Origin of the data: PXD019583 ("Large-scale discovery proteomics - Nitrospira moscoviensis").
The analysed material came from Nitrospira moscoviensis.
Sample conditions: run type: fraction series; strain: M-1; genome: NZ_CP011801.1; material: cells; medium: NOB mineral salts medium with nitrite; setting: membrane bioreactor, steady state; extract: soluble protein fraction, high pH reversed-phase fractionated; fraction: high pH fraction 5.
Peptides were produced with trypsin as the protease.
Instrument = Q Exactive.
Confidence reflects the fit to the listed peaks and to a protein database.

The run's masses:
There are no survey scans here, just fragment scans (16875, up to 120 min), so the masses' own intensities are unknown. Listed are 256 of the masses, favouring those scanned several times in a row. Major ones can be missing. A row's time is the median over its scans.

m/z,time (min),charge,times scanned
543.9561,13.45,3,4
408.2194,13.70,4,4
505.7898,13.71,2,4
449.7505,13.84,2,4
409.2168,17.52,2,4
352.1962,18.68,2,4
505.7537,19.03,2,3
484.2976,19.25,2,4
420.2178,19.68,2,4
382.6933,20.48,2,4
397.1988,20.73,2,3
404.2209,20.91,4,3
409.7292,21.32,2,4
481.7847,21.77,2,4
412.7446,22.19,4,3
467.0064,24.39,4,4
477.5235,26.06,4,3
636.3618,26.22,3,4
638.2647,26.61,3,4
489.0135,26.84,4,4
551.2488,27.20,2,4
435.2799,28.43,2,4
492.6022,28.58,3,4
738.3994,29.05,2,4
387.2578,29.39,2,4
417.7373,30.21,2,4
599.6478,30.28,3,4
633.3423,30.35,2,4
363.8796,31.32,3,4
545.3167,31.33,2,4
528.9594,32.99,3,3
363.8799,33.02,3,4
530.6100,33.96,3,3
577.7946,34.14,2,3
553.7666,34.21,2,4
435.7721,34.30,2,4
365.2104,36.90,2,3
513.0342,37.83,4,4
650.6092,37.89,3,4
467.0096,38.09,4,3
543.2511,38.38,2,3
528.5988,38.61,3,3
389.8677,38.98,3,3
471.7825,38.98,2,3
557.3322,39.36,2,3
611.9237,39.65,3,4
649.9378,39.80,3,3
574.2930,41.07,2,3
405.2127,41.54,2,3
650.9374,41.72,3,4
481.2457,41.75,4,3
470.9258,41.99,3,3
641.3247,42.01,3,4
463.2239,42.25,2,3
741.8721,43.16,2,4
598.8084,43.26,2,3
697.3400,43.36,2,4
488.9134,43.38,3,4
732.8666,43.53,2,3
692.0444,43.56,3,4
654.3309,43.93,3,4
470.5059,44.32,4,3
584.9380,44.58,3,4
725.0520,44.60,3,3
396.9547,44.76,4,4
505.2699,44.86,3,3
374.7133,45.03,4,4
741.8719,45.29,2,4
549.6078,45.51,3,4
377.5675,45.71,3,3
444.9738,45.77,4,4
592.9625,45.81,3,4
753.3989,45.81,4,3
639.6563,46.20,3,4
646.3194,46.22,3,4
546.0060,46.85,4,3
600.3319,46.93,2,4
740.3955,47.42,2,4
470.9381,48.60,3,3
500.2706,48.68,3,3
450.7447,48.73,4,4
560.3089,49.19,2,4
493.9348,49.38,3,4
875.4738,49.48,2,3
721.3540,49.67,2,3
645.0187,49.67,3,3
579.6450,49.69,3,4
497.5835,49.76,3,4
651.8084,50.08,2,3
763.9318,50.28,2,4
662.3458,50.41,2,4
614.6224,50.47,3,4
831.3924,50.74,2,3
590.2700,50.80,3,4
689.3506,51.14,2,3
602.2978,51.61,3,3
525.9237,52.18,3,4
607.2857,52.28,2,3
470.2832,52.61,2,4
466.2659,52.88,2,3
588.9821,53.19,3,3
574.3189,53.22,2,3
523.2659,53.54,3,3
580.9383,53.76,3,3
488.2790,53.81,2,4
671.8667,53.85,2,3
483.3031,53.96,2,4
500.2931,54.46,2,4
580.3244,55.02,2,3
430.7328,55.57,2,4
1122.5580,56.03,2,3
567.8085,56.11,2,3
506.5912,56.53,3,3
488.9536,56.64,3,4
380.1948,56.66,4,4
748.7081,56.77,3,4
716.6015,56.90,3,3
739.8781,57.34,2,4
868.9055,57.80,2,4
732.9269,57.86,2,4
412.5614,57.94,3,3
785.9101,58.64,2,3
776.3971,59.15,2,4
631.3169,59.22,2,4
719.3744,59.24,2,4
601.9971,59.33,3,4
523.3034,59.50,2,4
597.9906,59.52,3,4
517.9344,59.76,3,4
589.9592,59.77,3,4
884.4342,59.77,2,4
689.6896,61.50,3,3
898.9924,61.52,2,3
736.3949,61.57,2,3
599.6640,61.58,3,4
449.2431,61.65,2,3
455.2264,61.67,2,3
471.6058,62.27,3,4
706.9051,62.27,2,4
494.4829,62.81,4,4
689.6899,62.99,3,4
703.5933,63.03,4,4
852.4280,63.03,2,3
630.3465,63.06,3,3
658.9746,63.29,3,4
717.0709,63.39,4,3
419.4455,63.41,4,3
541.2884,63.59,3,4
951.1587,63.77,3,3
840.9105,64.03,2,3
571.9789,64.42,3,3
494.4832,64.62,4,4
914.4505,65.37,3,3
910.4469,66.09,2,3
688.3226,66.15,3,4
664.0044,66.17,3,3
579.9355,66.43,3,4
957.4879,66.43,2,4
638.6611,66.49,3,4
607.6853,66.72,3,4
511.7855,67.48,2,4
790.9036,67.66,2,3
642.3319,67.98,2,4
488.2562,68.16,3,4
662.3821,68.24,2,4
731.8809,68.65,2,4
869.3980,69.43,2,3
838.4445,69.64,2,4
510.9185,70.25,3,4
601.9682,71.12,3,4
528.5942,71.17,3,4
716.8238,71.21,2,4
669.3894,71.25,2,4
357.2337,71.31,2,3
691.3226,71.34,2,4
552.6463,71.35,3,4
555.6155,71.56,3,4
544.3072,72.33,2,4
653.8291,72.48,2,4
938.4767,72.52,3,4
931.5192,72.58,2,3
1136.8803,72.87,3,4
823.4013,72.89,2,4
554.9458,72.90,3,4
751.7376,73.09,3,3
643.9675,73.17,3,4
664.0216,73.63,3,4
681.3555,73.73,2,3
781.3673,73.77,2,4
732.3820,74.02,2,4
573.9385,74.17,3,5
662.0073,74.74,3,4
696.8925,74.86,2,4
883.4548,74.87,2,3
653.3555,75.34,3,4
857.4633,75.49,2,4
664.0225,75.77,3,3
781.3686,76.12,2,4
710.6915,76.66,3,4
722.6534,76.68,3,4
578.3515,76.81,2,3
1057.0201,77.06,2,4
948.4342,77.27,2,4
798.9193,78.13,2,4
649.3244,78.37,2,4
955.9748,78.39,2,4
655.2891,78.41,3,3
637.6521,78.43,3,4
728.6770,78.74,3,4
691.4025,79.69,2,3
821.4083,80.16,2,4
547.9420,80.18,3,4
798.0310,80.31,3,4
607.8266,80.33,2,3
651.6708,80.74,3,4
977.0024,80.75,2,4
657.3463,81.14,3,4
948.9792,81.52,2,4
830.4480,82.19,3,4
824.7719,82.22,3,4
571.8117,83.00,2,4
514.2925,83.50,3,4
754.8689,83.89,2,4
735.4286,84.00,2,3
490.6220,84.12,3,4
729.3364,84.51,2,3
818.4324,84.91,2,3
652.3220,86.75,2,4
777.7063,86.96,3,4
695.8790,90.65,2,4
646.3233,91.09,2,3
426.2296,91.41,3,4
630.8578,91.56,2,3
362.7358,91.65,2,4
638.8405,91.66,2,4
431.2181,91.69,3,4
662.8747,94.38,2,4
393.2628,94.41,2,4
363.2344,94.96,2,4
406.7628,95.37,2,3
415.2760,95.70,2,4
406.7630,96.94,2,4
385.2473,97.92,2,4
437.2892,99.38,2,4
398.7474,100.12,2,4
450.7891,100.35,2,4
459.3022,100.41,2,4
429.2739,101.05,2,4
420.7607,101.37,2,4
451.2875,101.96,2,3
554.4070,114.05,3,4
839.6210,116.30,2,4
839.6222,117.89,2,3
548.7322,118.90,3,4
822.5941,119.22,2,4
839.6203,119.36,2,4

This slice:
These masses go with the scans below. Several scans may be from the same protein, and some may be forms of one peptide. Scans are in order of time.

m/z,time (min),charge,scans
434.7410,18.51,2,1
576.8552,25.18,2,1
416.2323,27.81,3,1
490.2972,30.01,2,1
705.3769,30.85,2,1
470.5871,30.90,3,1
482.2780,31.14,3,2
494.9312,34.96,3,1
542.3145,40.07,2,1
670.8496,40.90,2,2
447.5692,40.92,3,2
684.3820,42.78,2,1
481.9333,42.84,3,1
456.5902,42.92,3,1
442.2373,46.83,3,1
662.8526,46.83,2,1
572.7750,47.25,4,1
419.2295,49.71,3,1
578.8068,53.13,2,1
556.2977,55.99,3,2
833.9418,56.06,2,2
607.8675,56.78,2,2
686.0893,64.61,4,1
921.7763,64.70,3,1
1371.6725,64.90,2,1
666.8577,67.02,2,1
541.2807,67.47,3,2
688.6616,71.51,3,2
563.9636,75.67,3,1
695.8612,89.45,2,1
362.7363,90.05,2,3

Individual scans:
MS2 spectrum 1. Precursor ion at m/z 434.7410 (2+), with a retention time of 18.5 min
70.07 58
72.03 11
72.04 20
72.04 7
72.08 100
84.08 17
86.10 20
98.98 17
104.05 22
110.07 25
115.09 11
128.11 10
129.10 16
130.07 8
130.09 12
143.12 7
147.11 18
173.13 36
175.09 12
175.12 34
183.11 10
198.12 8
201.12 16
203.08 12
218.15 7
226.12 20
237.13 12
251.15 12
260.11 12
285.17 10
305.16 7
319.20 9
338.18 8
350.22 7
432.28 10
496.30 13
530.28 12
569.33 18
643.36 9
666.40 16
Annotated peaks: imm L/I (86.10) | imm M (104.05) | imm H (110.07) | a2 (175.09) | y1 (175.12) | b2 (203.08) | b3 (260.11) | y4 (496.30) | y6 (666.40)
Suggested sequence: MAGILAHR
Est. probability: 0.90
From: DNA 3'-5' helicase (NITMOv2_2264, A0A0K2GCJ6)

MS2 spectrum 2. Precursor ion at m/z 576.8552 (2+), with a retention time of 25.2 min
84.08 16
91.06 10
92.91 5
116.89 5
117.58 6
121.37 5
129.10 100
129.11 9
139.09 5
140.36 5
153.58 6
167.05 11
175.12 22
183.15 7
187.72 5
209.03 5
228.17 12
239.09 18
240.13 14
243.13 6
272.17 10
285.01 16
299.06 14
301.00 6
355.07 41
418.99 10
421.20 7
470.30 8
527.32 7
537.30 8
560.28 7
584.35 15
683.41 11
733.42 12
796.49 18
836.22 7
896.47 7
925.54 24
Annotated peaks: imm K-NH3 (84.08) | y1 (175.12) | b2 (228.17) | b4 (470.30) | y9²⁺ (527.32) | y5 (584.35) | y6 (683.41) | y7 (796.49) | y8 (925.54)
Suggested sequence: VKELVAQPIR
Est. probability: 0.99
From: Polyribonucleotide nucleotidyltransferase (pnp, A0A0K2GJQ2)

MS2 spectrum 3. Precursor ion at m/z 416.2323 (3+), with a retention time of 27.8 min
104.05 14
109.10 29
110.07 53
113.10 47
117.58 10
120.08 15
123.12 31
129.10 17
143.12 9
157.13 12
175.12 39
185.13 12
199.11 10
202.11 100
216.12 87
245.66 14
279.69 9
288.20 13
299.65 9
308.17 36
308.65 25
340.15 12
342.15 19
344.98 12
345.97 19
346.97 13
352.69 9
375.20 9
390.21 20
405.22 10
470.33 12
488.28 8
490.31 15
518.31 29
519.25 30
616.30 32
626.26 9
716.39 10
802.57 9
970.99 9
Annotated peaks: imm H (110.07) | a2 (143.12) | y1 (175.12) | y5-H2O²⁺ (299.65) | b3 (308.17) | y5²⁺ (308.65) | y3 (390.21) | b4 (405.22) | a5 (490.31) | b5 (518.31) | y4 (519.25) | y5 (616.30)
Suggested sequence: LGHPLIPEQSR
Est. probability: 0.99
From: Putative DNA mismatch repair protein, MutS family (NITMOv2_1078, A0A0K2G9H6)

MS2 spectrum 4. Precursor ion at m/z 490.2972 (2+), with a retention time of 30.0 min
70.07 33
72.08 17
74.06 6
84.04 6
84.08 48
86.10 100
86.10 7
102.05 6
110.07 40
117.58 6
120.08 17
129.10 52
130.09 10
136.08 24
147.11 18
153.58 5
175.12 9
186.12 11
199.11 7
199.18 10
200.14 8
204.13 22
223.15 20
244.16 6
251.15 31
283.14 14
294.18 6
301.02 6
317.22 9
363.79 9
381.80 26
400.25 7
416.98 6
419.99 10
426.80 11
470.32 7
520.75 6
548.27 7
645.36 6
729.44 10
Annotated peaks: imm P (70.07) | imm T (74.06) | imm K-NH3 (84.08) | imm L/I (86.10) | imm H (110.07) | y1-H2O (129.10) | y1-NH3 (130.09) | y1 (147.11) | y2-H2O (186.12) | internal TP (199.11) | y2 (204.13) | a2 (223.15) | b2 (251.15) | y3 (317.22) | b6-H2O (645.36)
Suggested sequence: HLTPTLLGK
Est. probability: 0.98
From: DNA 3'-5' helicase (NITMOv2_2264, A0A0K2GCJ6)

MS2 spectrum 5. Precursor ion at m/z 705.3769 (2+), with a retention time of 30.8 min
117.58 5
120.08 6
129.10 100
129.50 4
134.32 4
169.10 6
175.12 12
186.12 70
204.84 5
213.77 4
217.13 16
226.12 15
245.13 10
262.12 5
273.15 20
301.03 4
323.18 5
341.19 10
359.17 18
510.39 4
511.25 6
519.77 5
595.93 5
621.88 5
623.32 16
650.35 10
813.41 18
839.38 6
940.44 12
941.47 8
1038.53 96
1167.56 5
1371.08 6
Annotated peaks: imm F (120.08) | b2-H2O (169.10) | y1 (175.12) | b3-H2O (226.12) | internal SGK (273.15) | y8-NH3²⁺ (511.25) | y8²⁺ (519.77) | y5 (650.35) | y6 (813.41) | y7 (941.47) | y8 (1038.53)
Suggested sequence: VSGKPQYFISQR
Est. probability: 0.90
From: Pup--protein ligase (pafA, A0A0K2GG80)

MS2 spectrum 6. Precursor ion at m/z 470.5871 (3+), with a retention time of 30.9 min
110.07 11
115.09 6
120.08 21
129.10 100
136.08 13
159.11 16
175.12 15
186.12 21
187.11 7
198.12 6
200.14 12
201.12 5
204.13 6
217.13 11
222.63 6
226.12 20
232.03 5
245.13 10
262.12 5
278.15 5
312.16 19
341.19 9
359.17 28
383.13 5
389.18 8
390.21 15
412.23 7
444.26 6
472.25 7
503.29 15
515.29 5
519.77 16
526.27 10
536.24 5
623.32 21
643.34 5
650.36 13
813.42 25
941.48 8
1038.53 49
Same neutral mass as scan 5, at another charge and at about the same time. Recurring here: that scan's y1, y5, y6, y7, y8 and y8²⁺.
Annotated peaks: imm F (120.08) | imm Y (136.08) | a2 (159.11) | y1 (175.12) | internal GK (186.12) | b2 (187.11) | internal IS (201.12) | b3-H2O (226.12) | internal PQY (389.18) | y3 (390.21) | y4 (503.29) | y8²⁺ (519.77) | internal PQYF (536.24) | y5 (650.36) | y6 (813.42) | y7 (941.48) | y8 (1038.53)
Suggested sequence: VSGKPQYFISQR
Est. probability: 0.99
From: Pup--protein ligase (pafA, A0A0K2GG80)

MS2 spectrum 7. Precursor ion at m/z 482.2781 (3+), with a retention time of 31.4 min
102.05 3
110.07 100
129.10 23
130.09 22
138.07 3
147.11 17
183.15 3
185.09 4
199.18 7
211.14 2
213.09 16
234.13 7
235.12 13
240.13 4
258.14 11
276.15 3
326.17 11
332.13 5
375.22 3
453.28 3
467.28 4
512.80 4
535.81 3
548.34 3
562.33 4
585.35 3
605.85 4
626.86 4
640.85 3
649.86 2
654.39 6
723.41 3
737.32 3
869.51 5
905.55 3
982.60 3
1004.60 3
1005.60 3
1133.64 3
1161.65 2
Annotated peaks: imm E (102.05) | imm H (110.07) | y1-H2O (129.10) | y1-NH3 (130.09) | y1 (147.11) | internal PI-CO (183.15) | internal PD-CO (185.09) | internal PI (211.14) | internal PD (213.09) | b2 (235.12) | y2-H2O (258.14) | y2 (276.15) | internal PDL (326.17) | b3-H2O (332.13) | y3 (375.22) | b9²⁺ (535.81) | y9²⁺ (548.34) | y5 (585.35) | y10²⁺ (605.85) | b11-H2O²⁺ (640.85) | b11²⁺ (649.86) | y11²⁺ (654.39) | internal PDLIQR (723.41) | y7 (869.51) | y8 (982.60)
Suggested sequence: HPDLIQRPIVEK
Est. probability: 0.99
From: Arsenate reductase (arsC, A0A0K2GC24)

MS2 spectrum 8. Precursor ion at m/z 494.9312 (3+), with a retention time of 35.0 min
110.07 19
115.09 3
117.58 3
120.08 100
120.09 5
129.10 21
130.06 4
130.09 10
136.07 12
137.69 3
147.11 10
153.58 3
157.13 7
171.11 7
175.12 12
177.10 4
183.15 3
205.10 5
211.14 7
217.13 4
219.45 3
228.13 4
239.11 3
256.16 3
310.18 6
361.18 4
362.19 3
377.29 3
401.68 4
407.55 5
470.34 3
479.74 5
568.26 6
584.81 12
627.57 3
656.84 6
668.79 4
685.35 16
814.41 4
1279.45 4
Annotated peaks: b2 (171.11) | y1 (175.12) | b3 (228.13) | y8²⁺ (479.74) | y10²⁺ (584.81) | y12²⁺ (656.84) | y13²⁺ (685.35)
Suggested sequence: LGGSPLAC(cam)AEPVRR
Est. probability: 0.90
From: DNA 3'-5' helicase (NITMOv2_2264, A0A0K2GCJ6)

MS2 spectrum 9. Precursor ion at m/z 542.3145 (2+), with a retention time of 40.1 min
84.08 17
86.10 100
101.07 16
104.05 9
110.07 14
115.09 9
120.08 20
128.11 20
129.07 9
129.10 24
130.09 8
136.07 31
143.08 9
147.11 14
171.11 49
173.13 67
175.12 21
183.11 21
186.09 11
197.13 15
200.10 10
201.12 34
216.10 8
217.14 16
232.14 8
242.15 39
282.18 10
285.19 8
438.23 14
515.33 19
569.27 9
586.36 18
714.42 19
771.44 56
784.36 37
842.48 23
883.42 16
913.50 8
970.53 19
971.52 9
Annotated peaks: none
Suggested sequence: not identified

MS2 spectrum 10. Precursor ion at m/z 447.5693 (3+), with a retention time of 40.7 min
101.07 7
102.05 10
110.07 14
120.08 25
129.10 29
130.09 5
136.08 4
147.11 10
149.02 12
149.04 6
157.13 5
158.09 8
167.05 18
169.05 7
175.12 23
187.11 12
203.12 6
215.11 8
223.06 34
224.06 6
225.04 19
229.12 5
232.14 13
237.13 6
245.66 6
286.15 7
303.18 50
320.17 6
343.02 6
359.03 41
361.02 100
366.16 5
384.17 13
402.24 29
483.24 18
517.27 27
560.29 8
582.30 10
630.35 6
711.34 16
Annotated peaks: imm E (102.05) | imm H (110.07) | y1-NH3 (158.09) | y1 (175.12) | y2-NH3 (215.11) | y2 (232.14) | y3-NH3 (286.15) | y3 (303.18) | b3-CH4SO (320.17) | b3-H2O (366.16) | b3 (384.17) | y4 (402.24) | b4 (483.24) | y5 (517.27) | b5 (582.30) | y6 (630.35) | b6 (711.34)
Suggested sequence: M(ox)VHVVELDVAGR
Est. probability: 0.99
From: Polyribonucleotide nucleotidyltransferase (pnp, A0A0K2GJQ2)

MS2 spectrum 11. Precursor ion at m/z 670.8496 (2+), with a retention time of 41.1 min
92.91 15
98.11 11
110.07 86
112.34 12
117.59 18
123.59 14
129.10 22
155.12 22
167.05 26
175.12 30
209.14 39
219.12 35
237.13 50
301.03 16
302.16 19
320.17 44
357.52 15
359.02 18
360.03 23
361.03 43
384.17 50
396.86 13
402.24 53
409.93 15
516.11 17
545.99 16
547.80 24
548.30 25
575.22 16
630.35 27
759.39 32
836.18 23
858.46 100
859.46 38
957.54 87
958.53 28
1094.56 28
The same neutral mass as scan 10, in a different charge state and at about the same time. The peaks in common include that scan's b3, y1, y4 and y6.
Annotated peaks: imm H (110.07) | y1 (175.12) | internal VH-CO (209.14) | a2 (219.12) | internal VH (237.13) | b3-CH4SO (320.17) | b3 (384.17) | y4 (402.24) | y10²⁺ (547.80) | y10²⁺ 13C (548.30) | y6 (630.35) | y7 (759.39) | y8 (858.46) | y9 (957.54)
Suggested sequence: M(ox)VHVVELDVAGR
Est. probability: 0.99
From: Polyribonucleotide nucleotidyltransferase (pnp, A0A0K2GJQ2)

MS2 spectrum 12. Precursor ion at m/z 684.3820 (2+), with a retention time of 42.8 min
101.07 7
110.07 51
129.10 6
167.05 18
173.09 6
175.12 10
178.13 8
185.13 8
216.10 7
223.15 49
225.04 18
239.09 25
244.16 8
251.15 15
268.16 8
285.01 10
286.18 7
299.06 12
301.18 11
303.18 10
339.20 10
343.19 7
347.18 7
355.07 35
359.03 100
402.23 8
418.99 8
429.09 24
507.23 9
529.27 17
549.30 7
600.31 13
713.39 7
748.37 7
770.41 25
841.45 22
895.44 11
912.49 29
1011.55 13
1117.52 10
Annotated peaks: imm Q (101.07) | y1 (175.12) | b2 (185.13) | b3-H2O (268.16) | b3 (286.18) | y2 (303.18) | b4-H2O (339.20) | internal ATAV (343.19) | y4 (529.27) | y5 (600.31) | y6 (713.39) | y7 (770.41) | y8 (841.45) | y9 (912.49) | y10 (1011.55)
Suggested sequence: IATAVAAGLAPEQR
Est. probability: 0.99
From: DNA 3'-5' helicase (NITMOv2_2264, A0A0K2GCJ6)
Probable co-eluting peptide: HINYQYFTGPK/2 at m/z 684.34, with y2 (244.16) | b2 (251.15) | y3 (301.18) | y4 (402.23) | y5 (549.30) | y9 (1117.52)

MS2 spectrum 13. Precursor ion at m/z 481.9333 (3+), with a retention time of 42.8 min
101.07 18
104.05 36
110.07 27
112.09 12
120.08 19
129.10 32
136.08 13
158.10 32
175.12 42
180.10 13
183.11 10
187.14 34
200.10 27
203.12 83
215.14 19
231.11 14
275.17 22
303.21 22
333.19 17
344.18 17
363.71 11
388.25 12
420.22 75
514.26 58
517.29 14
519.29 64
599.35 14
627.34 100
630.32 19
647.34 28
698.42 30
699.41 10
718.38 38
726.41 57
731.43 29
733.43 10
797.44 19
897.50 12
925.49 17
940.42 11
Annotated peaks: imm Q (101.07) | imm R-NH3 (112.09) | b2-NH3²⁺ (120.08) | y1 (175.12) | internal AQ (200.10) | y3 (333.19) | b6²⁺ (363.71) | y4 (420.22) | b4 (514.26) | y5 (519.29) | a5 (599.35) | b5 (627.34) | y6-NH3 (630.32) | y6 (647.34) | a6 (698.42) | y7 (718.38) | b6 (726.41) | b7 (797.44)
Suggested sequence: RVEELVAQVSGTR
Est. probability: 0.99
From: Pup--protein ligase (pafA, A0A0K2GG80)

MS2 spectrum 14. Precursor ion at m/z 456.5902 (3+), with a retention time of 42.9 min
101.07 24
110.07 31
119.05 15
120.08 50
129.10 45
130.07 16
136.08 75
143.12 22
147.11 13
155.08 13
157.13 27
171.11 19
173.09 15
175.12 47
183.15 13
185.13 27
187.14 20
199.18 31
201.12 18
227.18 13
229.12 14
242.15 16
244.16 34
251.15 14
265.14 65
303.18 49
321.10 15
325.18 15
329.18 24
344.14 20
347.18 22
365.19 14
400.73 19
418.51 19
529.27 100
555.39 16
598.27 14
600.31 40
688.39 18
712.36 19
The same neutral mass as scan 12, at another charge and at about the same time. Shared peaks include scan 12's b2, y1, y2, y4 and y5.
Annotated peaks: imm Q (101.07) | a2 (157.13) | y1 (175.12) | b2 (185.13) | internal AVA (242.15) | y4²⁺ (265.14) | y2 (303.18) | y4 (529.27) | y5 (600.31)
Suggested sequence: IATAVAAGLAPEQR
Est. probability: 0.90
From: DNA 3'-5' helicase (NITMOv2_2264, A0A0K2GCJ6)

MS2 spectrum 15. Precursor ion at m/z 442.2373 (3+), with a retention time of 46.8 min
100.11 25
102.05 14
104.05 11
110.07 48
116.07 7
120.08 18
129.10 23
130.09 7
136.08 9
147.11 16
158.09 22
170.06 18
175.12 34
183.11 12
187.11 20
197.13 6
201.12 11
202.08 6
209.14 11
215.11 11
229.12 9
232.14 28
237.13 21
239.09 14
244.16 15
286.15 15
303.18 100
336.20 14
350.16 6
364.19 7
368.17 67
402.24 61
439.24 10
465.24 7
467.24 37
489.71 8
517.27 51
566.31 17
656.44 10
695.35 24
Compared with scan 11, this peptide measures about 15.99 Da lighter. Recurring here: that scan's y1 and y4. Moved by the same mass: that scan's b3 to 368.17.
Annotated peaks: imm E (102.05) | imm M (104.05) | imm H (110.07) | y1-NH3 (158.09) | y1 (175.12) | internal VE-CO (201.12) | internal VH-CO (209.14) | y2-NH3 (215.11) | internal VE (229.12) | y2 (232.14) | internal VH (237.13) | y3-NH3 (286.15) | y3 (303.18) | internal VHV (336.20) | b3-H2O (350.16) | b3 (368.17) | y4 (402.24) | a4 (439.24) | b4 (467.24) | y5 (517.27) | b5 (566.31) | b6 (695.35)
Suggested sequence: MVHVVELDVAGR
Est. probability: 0.99
From: Polyribonucleotide nucleotidyltransferase (pnp, A0A0K2GJQ2)

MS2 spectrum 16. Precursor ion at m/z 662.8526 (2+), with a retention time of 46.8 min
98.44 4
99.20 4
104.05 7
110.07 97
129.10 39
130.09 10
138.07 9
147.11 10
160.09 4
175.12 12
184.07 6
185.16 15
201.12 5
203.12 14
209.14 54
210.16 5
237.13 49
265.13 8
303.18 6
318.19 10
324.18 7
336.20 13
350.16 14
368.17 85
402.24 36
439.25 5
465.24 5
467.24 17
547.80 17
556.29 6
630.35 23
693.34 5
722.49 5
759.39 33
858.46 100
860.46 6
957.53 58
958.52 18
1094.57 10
The same neutral mass as scan 15, at another charge and at about the same time. Recurring here: scan 15's b3, b4, y1, y3 and y4.
Annotated peaks: imm M (104.05) | imm H (110.07) | y1 (175.12) | a2 (203.12) | internal VH-CO (209.14) | internal VH (237.13) | y3 (303.18) | internal VHV (336.20) | b3-H2O (350.16) | b3 (368.17) | y4 (402.24) | a4 (439.25) | b4 (467.24) | y10²⁺ (547.80) | y6 (630.35) | y7 (759.39) | y8 (858.46) | y9 (957.53) | y10 (1094.57)
Suggested sequence: MVHVVELDVAGR
Est. probability: 0.99
From: Polyribonucleotide nucleotidyltransferase (pnp, A0A0K2GJQ2)

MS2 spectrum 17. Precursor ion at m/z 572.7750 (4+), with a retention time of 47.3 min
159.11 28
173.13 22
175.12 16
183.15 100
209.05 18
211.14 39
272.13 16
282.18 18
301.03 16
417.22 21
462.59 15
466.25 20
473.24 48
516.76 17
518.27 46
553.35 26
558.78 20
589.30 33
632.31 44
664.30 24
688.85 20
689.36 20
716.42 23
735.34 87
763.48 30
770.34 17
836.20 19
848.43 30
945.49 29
Annotated peaks: y1 (175.12) | y2-NH3 (272.13) | y3 (417.22) | y4 (518.27) | y5 (589.30) | b11²⁺ (632.31) | b12²⁺ (688.85) | y6-NH3 (735.34)
Suggested sequence: FPNIKGPHQEDIC(cam)YATQNR
Est. probability: 0.90
From: 4-hydroxy-3-methylbut-2-enyl diphosphate reductase (ispH, A0A0K2G964)

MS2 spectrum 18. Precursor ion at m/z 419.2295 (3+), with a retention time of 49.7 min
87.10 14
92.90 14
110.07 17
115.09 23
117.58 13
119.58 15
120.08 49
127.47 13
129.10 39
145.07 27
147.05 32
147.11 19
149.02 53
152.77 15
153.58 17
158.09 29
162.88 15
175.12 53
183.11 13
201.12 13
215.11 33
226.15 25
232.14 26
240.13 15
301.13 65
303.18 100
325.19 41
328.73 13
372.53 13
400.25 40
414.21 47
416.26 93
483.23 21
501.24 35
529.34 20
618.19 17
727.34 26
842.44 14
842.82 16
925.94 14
Annotated peaks: imm H (110.07) | y1-NH3 (158.09) | y1 (175.12) | internal LS-H2O (183.11) | internal LS (201.12) | y2-NH3 (215.11) | y2 (232.14) | b2 (301.13) | y3 (303.18) | b3 (414.21) | y4 (416.26) | b4-H2O (483.23) | b4 (501.24) | y5 (529.34) | b6 (727.34)
Suggested sequence: YHLSPEILAGR
Est. probability: 0.99
From: DNA 3'-5' helicase (NITMOv2_2264, A0A0K2GCJ6)

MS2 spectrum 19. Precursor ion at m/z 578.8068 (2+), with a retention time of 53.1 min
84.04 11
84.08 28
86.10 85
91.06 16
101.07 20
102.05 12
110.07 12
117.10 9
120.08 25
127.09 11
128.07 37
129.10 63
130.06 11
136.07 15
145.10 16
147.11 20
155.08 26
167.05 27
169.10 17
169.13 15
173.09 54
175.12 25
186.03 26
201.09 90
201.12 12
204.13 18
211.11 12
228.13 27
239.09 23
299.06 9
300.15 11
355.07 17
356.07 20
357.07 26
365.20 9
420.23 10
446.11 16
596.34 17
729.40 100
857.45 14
Annotated peaks: imm E-H2O (84.04) | imm L/I (86.10) | imm Q (101.07) | imm E (102.05) | a2 (173.09) | y1 (175.12) | b2 (201.09) | b3 (300.15) | y6²⁺ (365.20) | y7-H2O²⁺ (420.23) | y6 (729.40) | y7 (857.45)
Suggested sequence: AEVQPASWLR
Est. probability: 0.90
From: Putative TonB-dependent receptor (NITMOv2_0566, A0A0K2G8T2)

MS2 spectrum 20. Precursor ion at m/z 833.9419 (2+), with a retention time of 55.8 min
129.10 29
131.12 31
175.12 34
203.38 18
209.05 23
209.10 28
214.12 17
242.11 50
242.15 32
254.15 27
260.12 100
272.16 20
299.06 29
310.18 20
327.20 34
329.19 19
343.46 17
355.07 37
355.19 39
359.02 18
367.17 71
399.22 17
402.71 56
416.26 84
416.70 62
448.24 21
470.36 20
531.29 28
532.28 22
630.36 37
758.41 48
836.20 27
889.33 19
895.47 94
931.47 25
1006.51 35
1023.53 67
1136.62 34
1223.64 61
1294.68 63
Annotated peaks: y1 (175.12) | b3-H2O (242.11) | internal LQ (242.15) | internal GTI-H2O (254.15) | b3 (260.12) | internal GTI (272.16) | b4-H2O (355.19) | y3 (416.26) | y7²⁺ (448.24) | b6 (531.29) | y5 (630.36) | y6 (758.41) | y7 (895.47) | y8-NH3 (1006.51) | y8 (1023.53) | b11 (1136.62) | y10 (1223.64) | y11 (1294.68)
Suggested sequence: TGTIASLQHQVDQLR
Est. probability: 0.99
From: Putative Murein lipoprotein (Modular protein) (NITMOv2_2049, A0A0K2GBY7)

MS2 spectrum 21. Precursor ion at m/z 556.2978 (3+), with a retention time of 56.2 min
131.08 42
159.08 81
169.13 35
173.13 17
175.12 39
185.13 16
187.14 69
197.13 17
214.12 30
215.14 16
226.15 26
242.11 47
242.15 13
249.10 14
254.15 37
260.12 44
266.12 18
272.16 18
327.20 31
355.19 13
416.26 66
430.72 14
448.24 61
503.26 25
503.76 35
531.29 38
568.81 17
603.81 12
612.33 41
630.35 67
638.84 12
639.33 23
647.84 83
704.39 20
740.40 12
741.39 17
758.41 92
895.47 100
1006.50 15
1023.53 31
The same neutral mass as scan 20, in a different charge state and at about the same time. Shared peaks include scan 20's b3, y1, y3, y5, y6, y7, y7²⁺ and y8.
Annotated peaks: a2 (131.08) | b2 (159.08) | y1 (175.12) | internal IA (185.13) | internal TI-CO (187.14) | internal TI-H2O (197.13) | internal TI (215.14) | b3-H2O (242.11) | internal LQ (242.15) | internal GTI-H2O (254.15) | b3 (260.12) | internal QH (266.12) | internal GTI (272.16) | b4-H2O (355.19) | y3 (416.26) | y7²⁺ (448.24) | y8-H2O²⁺ (503.26) | y8-NH3²⁺ (503.76) | y4 (531.29) | b11²⁺ (568.81) | y10-NH3²⁺ (603.81) | y10²⁺ (612.33) | y5 (630.35) | y11-H2O²⁺ (638.84) | y11-NH3²⁺ (639.33) | y11²⁺ (647.84) | y12²⁺ (704.39) | y6-H2O (740.40) | y6-NH3 (741.39) | y6 (758.41) | y7 (895.47) | y8-NH3 (1006.50) | y8 (1023.53)
Suggested sequence: TGTIASLQHQVDQLR
Est. probability: 0.99
From: Putative Murein lipoprotein (Modular protein) (NITMOv2_2049, A0A0K2GBY7)

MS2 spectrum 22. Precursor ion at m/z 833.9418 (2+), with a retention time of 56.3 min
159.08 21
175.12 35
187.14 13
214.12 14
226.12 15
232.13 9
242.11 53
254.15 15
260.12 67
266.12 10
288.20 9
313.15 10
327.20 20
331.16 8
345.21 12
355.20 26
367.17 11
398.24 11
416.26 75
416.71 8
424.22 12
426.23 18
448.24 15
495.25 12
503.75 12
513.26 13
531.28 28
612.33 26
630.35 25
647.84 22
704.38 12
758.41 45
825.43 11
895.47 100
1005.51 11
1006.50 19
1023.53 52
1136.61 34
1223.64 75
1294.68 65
Same precursor as scan 20 and at about the same time. The peaks in common include scan 20's y3, y5, y6, y7, y7²⁺, y8, y10 and y11.
Annotated peaks: b2 (159.08) | y1 (175.12) | a3 (232.13) | b3-H2O (242.11) | b3 (260.12) | internal QH (266.12) | y2 (288.20) | b4-H2O (355.20) | y3 (416.26) | b5-H2O (426.23) | y7²⁺ (448.24) | y8-NH3²⁺ (503.75) | b6-H2O (513.26) | y10²⁺ (612.33) | y5 (630.35) | y11²⁺ (647.84) | y12²⁺ (704.38) | y6 (758.41) | prec-NH3²⁺ (825.43) | y7 (895.47) | y8-H2O (1005.51) | y8-NH3 (1006.50) | y8 (1023.53) | b11 (1136.61) | y10 (1223.64) | y11 (1294.68)
Suggested sequence: TGTIASLQHQVDQLR
Est. probability: 0.99
From: Putative Murein lipoprotein (Modular protein) (NITMOv2_2049, A0A0K2GBY7)

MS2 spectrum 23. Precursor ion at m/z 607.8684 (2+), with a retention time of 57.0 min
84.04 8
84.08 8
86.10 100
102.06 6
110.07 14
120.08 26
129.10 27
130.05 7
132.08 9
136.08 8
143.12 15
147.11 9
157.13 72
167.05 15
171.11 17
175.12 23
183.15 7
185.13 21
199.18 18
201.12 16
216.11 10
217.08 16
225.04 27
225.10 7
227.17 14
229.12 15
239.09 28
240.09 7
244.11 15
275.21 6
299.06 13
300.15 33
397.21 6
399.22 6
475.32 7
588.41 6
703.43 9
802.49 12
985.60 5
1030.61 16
Annotated peaks: imm K-NH3 (84.08) | imm L/I (86.10) | y1-H2O (129.10) | y1 (147.11) | a2 (157.13) | b2 (185.13) | internal LS (201.12) | internal ID (229.12) | y2 (275.21) | b3 (300.15) | y4 (475.32) | y5 (588.41) | y6 (703.43) | y7 (802.49) | y9 (1030.61)
Suggested sequence: AIDIVDLSLKK
Est. probability: 0.99
From: 4-hydroxy-3-methylbut-2-enyl diphosphate reductase (ispH, A0A0K2G964)

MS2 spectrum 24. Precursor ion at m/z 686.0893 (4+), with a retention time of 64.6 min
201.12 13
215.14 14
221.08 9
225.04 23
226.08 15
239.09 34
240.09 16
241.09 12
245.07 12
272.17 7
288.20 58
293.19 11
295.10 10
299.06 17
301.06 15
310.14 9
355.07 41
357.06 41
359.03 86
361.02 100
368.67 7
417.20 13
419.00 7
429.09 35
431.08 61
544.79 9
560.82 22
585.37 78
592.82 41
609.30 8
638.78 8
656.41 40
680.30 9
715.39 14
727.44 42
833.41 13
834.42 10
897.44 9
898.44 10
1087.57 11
Annotated peaks: b2 (201.12) | y2 (288.20) | y5²⁺ (293.19) | y5 (585.37) | y6 (656.41) | y7 (727.44)
Suggested sequence: VTNNSSGEHGFLLTADENQAAPTVLR
Est. probability: 0.60
From: EfeO-type cupredoxin-like domain-containing protein (NITMOv2_4492, A0A0K2GIV1), if the peptide is right

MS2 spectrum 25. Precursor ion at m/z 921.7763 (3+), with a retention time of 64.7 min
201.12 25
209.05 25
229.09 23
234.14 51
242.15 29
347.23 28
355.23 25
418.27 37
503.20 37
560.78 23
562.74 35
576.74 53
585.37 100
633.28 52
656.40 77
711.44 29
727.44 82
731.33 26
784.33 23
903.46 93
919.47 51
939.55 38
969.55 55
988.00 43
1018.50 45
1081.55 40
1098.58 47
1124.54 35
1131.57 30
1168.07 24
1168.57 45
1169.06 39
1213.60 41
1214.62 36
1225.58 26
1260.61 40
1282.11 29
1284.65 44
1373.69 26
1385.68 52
Annotated peaks: none
Suggested sequence: none found

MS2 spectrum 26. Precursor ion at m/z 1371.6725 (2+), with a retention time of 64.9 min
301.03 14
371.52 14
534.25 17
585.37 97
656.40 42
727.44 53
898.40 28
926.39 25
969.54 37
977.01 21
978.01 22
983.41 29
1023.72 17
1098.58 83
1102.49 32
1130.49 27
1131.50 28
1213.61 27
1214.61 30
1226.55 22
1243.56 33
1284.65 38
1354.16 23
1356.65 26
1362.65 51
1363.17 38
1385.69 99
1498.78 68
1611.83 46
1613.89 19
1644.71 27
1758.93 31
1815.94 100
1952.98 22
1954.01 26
Annotated peaks: y5 (585.37) | y6 (656.40) | y7 (727.44) | a9 (898.40) | b9 (926.39) | y9 (969.54) | y18²⁺ (977.01) | b10 (983.41) | y10 (1098.58) | a11 (1102.49) | b11 (1130.49) | b11 13C (1131.50) | y11 (1213.61) | y11 13C (1214.61) | b12-NH3 (1226.55) | b12 (1243.56) | y12 (1284.65) | b13 (1356.65) | prec-NH3²⁺ (1362.65) | y13 (1385.69) | y14 (1498.78) | y16 (1758.93) | y17 (1815.94)
Suggested sequence: VTNNSSGEHGFLLTADENQAAPTVLR picked at isotope +1
Est. probability: 0.99
From: EfeO-type cupredoxin-like domain-containing protein (NITMOv2_4492, A0A0K2GIV1)

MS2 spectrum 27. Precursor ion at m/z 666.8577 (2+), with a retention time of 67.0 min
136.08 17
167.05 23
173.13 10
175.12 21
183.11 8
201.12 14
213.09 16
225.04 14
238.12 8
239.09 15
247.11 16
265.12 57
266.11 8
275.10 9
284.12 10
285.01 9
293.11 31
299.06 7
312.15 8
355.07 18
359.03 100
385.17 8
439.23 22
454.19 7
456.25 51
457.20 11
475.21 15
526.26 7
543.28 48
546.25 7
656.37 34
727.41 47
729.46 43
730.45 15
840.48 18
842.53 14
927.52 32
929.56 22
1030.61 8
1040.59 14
Annotated peaks: imm Y (136.08) | internal LS-CO (173.13) | internal LS-H2O (183.11) | internal LS (201.12) | a2 (265.12) | b2-H2O (275.10) | b2 (293.11) | y4-NH3 (439.23) | y4 (456.25) | b4-H2O (475.21) | y5-NH3 (526.26) | y5 (543.28) | y6 (656.37) | y7 (727.41) | y8 (840.48) | y9 (927.52)
Suggested sequence: EYLSLALSPPRS
Est. probability: 0.99
From: Novel STAND NTPase 5 domain-containing protein (NITMOv2_0746, A0A0K2G995)

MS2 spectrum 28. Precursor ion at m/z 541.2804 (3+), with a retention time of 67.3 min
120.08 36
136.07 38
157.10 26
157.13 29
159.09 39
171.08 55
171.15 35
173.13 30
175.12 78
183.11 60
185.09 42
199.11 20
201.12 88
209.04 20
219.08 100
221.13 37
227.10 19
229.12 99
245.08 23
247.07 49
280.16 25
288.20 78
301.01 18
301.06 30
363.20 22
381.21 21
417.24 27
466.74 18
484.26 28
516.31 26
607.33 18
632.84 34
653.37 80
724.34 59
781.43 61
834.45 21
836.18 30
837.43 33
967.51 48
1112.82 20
Annotated peaks: internal PS-CO (157.10) | imm W (159.09) | y1 (175.12) | internal PS (185.09) | internal EP-CO (199.11) | a2 (201.12) | internal EP (227.10) | b2 (229.12) | internal DE (245.08) | y2 (288.20) | y3 (417.24) | y7²⁺ (484.26) | y4 (516.31) | y10²⁺ (632.84) | y5 (653.37) | y6 (781.43) | y7 (967.51)
Suggested sequence: LDEPSLWQHVEIR
Est. probability: 0.99
From: Novel STAND NTPase 5 domain-containing protein (NITMOv2_0746, A0A0K2G995)

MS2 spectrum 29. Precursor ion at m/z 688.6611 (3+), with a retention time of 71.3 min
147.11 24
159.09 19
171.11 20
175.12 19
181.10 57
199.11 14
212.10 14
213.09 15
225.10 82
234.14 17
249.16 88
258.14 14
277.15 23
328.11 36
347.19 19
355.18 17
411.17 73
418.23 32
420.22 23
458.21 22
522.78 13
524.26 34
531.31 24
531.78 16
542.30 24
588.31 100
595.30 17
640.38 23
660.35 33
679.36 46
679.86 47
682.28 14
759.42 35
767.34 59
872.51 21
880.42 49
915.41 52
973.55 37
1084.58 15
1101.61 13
Annotated peaks: y1 (147.11) | imm W (159.09) | internal PT-CO (171.11) | internal PT-H2O (181.10) | internal PT (199.11) | internal PD (213.09) | b2 (225.10) | y2 (234.14) | internal PDD (328.11) | internal PAW (355.18) | b3 (411.17) | y3 (420.22) | y8²⁺ (458.21) | b4 (524.26) | y5 (588.31) | b5 (595.30) | internal PDDPAW (682.28) | b7 (767.34) | b8 (880.42) | y8 (915.41)
Suggested sequence: SHWIAGDLPTAPDDPAWSK
Est. probability: 0.99
From: Putative Nitrite oxidoreductase, membrane subunit (NITMOv2_3617, A0A0K2GGP7)

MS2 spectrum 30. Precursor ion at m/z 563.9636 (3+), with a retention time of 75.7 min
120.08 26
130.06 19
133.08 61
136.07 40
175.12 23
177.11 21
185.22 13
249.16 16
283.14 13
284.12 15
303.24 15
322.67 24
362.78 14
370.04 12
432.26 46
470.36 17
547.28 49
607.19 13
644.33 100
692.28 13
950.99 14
Annotated peaks: imm Y (136.07) | y1 (175.12) | a2 (249.16) | internal PDA (284.12) | y6²⁺ (322.67) | y4 (432.26) | y5 (547.28) | y6 (644.33)
Suggested sequence: IYTLNVDNLPDAVSR
Est. probability: 0.90
From: Novel STAND NTPase 5 domain-containing protein (NITMOv2_0746, A0A0K2G995)

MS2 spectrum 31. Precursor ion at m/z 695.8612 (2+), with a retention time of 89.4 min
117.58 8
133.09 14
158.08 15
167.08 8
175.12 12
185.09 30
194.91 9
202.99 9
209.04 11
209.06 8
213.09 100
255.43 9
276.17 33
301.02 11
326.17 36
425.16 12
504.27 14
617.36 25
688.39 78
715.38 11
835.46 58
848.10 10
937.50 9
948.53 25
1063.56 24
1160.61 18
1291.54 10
Annotated peaks: y1 (175.12) | b2-H2O (213.09) | y2 (276.17) | internal PDL (326.17) | b4-H2O (425.16) | y4 (504.27) | y5 (617.36) | y6 (688.39) | y7 (835.46) | y10 (1160.61)
Suggested sequence: ETPDLFALVETR
Est. probability: 0.99
From: Transcriptional regulator (NITMOv2_3851, A0A0K2GH03)

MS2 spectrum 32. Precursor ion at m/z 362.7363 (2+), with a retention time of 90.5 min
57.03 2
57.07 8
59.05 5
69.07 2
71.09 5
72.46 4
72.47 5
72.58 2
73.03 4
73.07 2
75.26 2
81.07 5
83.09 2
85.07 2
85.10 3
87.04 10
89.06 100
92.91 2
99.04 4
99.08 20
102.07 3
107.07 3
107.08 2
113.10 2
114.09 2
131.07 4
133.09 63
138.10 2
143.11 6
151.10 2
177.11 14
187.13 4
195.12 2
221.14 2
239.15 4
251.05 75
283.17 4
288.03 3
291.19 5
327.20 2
Annotated peaks: none
Suggested sequence: unassigned

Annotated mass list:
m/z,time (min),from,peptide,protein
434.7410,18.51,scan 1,MAGILAHR,DNA 3'-5' helicase (A0A0K2GCJ6)
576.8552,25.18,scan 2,VKELVAQPIR,pnp
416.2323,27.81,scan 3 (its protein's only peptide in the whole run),LGHPLIPEQSR,"Putative DNA mismatch repair protein, MutS family (A0A0K2G9H6) (rests on one peptide)"
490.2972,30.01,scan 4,HLTPTLLGK,DNA 3'-5' helicase (A0A0K2GCJ6)
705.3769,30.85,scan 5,VSGKPQYFISQR,pafA
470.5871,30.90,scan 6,VSGKPQYFISQR,pafA
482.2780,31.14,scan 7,HPDLIQRPIVEK,arsC
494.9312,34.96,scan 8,LGGSPLAC(cam)AEPVRR,DNA 3'-5' helicase (A0A0K2GCJ6)
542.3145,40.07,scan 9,unassigned,-
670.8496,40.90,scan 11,M(ox)VHVVELDVAGR,pnp
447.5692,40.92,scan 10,M(ox)VHVVELDVAGR,pnp
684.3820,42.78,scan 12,IATAVAAGLAPEQR,DNA 3'-5' helicase (A0A0K2GCJ6)
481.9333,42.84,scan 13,RVEELVAQVSGTR,pafA
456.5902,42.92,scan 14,IATAVAAGLAPEQR,DNA 3'-5' helicase (A0A0K2GCJ6)
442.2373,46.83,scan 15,MVHVVELDVAGR,pnp
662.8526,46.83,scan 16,MVHVVELDVAGR,pnp
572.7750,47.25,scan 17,FPNIKGPHQEDIC(cam)YATQNR,ispH
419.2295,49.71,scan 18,YHLSPEILAGR,DNA 3'-5' helicase (A0A0K2GCJ6)
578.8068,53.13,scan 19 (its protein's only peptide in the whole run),AEVQPASWLR,Putative TonB-dependent receptor (A0A0K2G8T2) (rests on one peptide)
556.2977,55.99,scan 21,TGTIASLQHQVDQLR,Putative Murein lipoprotein (Modular protein) (A0A0K2GBY7)
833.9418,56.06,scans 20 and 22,TGTIASLQHQVDQLR,Putative Murein lipoprotein (Modular protein) (A0A0K2GBY7)
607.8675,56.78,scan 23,AIDIVDLSLKK,ispH
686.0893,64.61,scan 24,VTNNSSGEHGFLLTADENQAAPTVLR (uncertain),"EfeO-type cupredoxin-like domain-containing protein (A0A0K2GIV1), if the peptide is right"
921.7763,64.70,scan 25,unassigned,-
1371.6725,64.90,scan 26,VTNNSSGEHGFLLTADENQAAPTVLR picked at isotope +1,EfeO-type cupredoxin-like domain-containing protein (A0A0K2GIV1)
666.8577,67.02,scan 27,EYLSLALSPPRS,Novel STAND NTPase 5 domain-containing protein (A0A0K2G995)
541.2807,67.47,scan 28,LDEPSLWQHVEIR,Novel STAND NTPase 5 domain-containing protein (A0A0K2G995)
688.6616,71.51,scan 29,SHWIAGDLPTAPDDPAWSK,"Putative Nitrite oxidoreductase, membrane subunit (A0A0K2GGP7)"
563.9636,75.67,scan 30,IYTLNVDNLPDAVSR,Novel STAND NTPase 5 domain-containing protein (A0A0K2G995)
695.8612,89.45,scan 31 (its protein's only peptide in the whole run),ETPDLFALVETR,Transcriptional regulator (A0A0K2GH03) (rests on one peptide)
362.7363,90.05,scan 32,"probably a PEG-type polymer or detergent, in a series 44.026 Da apart in neutral mass",-

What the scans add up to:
- Scans 1, 4, 8, 12, 14 and 18: 5 peptides of DNA 3'-5' helicase (NITMOv2_2264, A0A0K2GCJ6). These scans cover residues 106-116, 642-655, 930-938, 963-970 and 988-1001 of its 1123 residues.
- Scans 2, 10, 11, 15 and 16: 2 peptides of Polyribonucleotide nucleotidyltransferase (pnp, A0A0K2GJQ2). These scans cover residues 1-12 and 244-253 of its 705 residues.
- Scans 5, 6 and 13: 2 peptides of Pup--protein ligase (pafA, A0A0K2GG80). These scans cover residues 160-171 and 443-455 of its 458 residues.
- Scans 17 and 23: 2 peptides of 4-hydroxy-3-methylbut-2-enyl diphosphate reductase (ispH, A0A0K2G964). These scans cover residues 18-28 and 182-200 of its 313 residues.
- Scans 27, 28 and 30: 3 peptides of Novel STAND NTPase 5 domain-containing protein (NITMOv2_0746, A0A0K2G995). These scans cover residues 125-139, 221-233 and 825-836 of its 836 residues.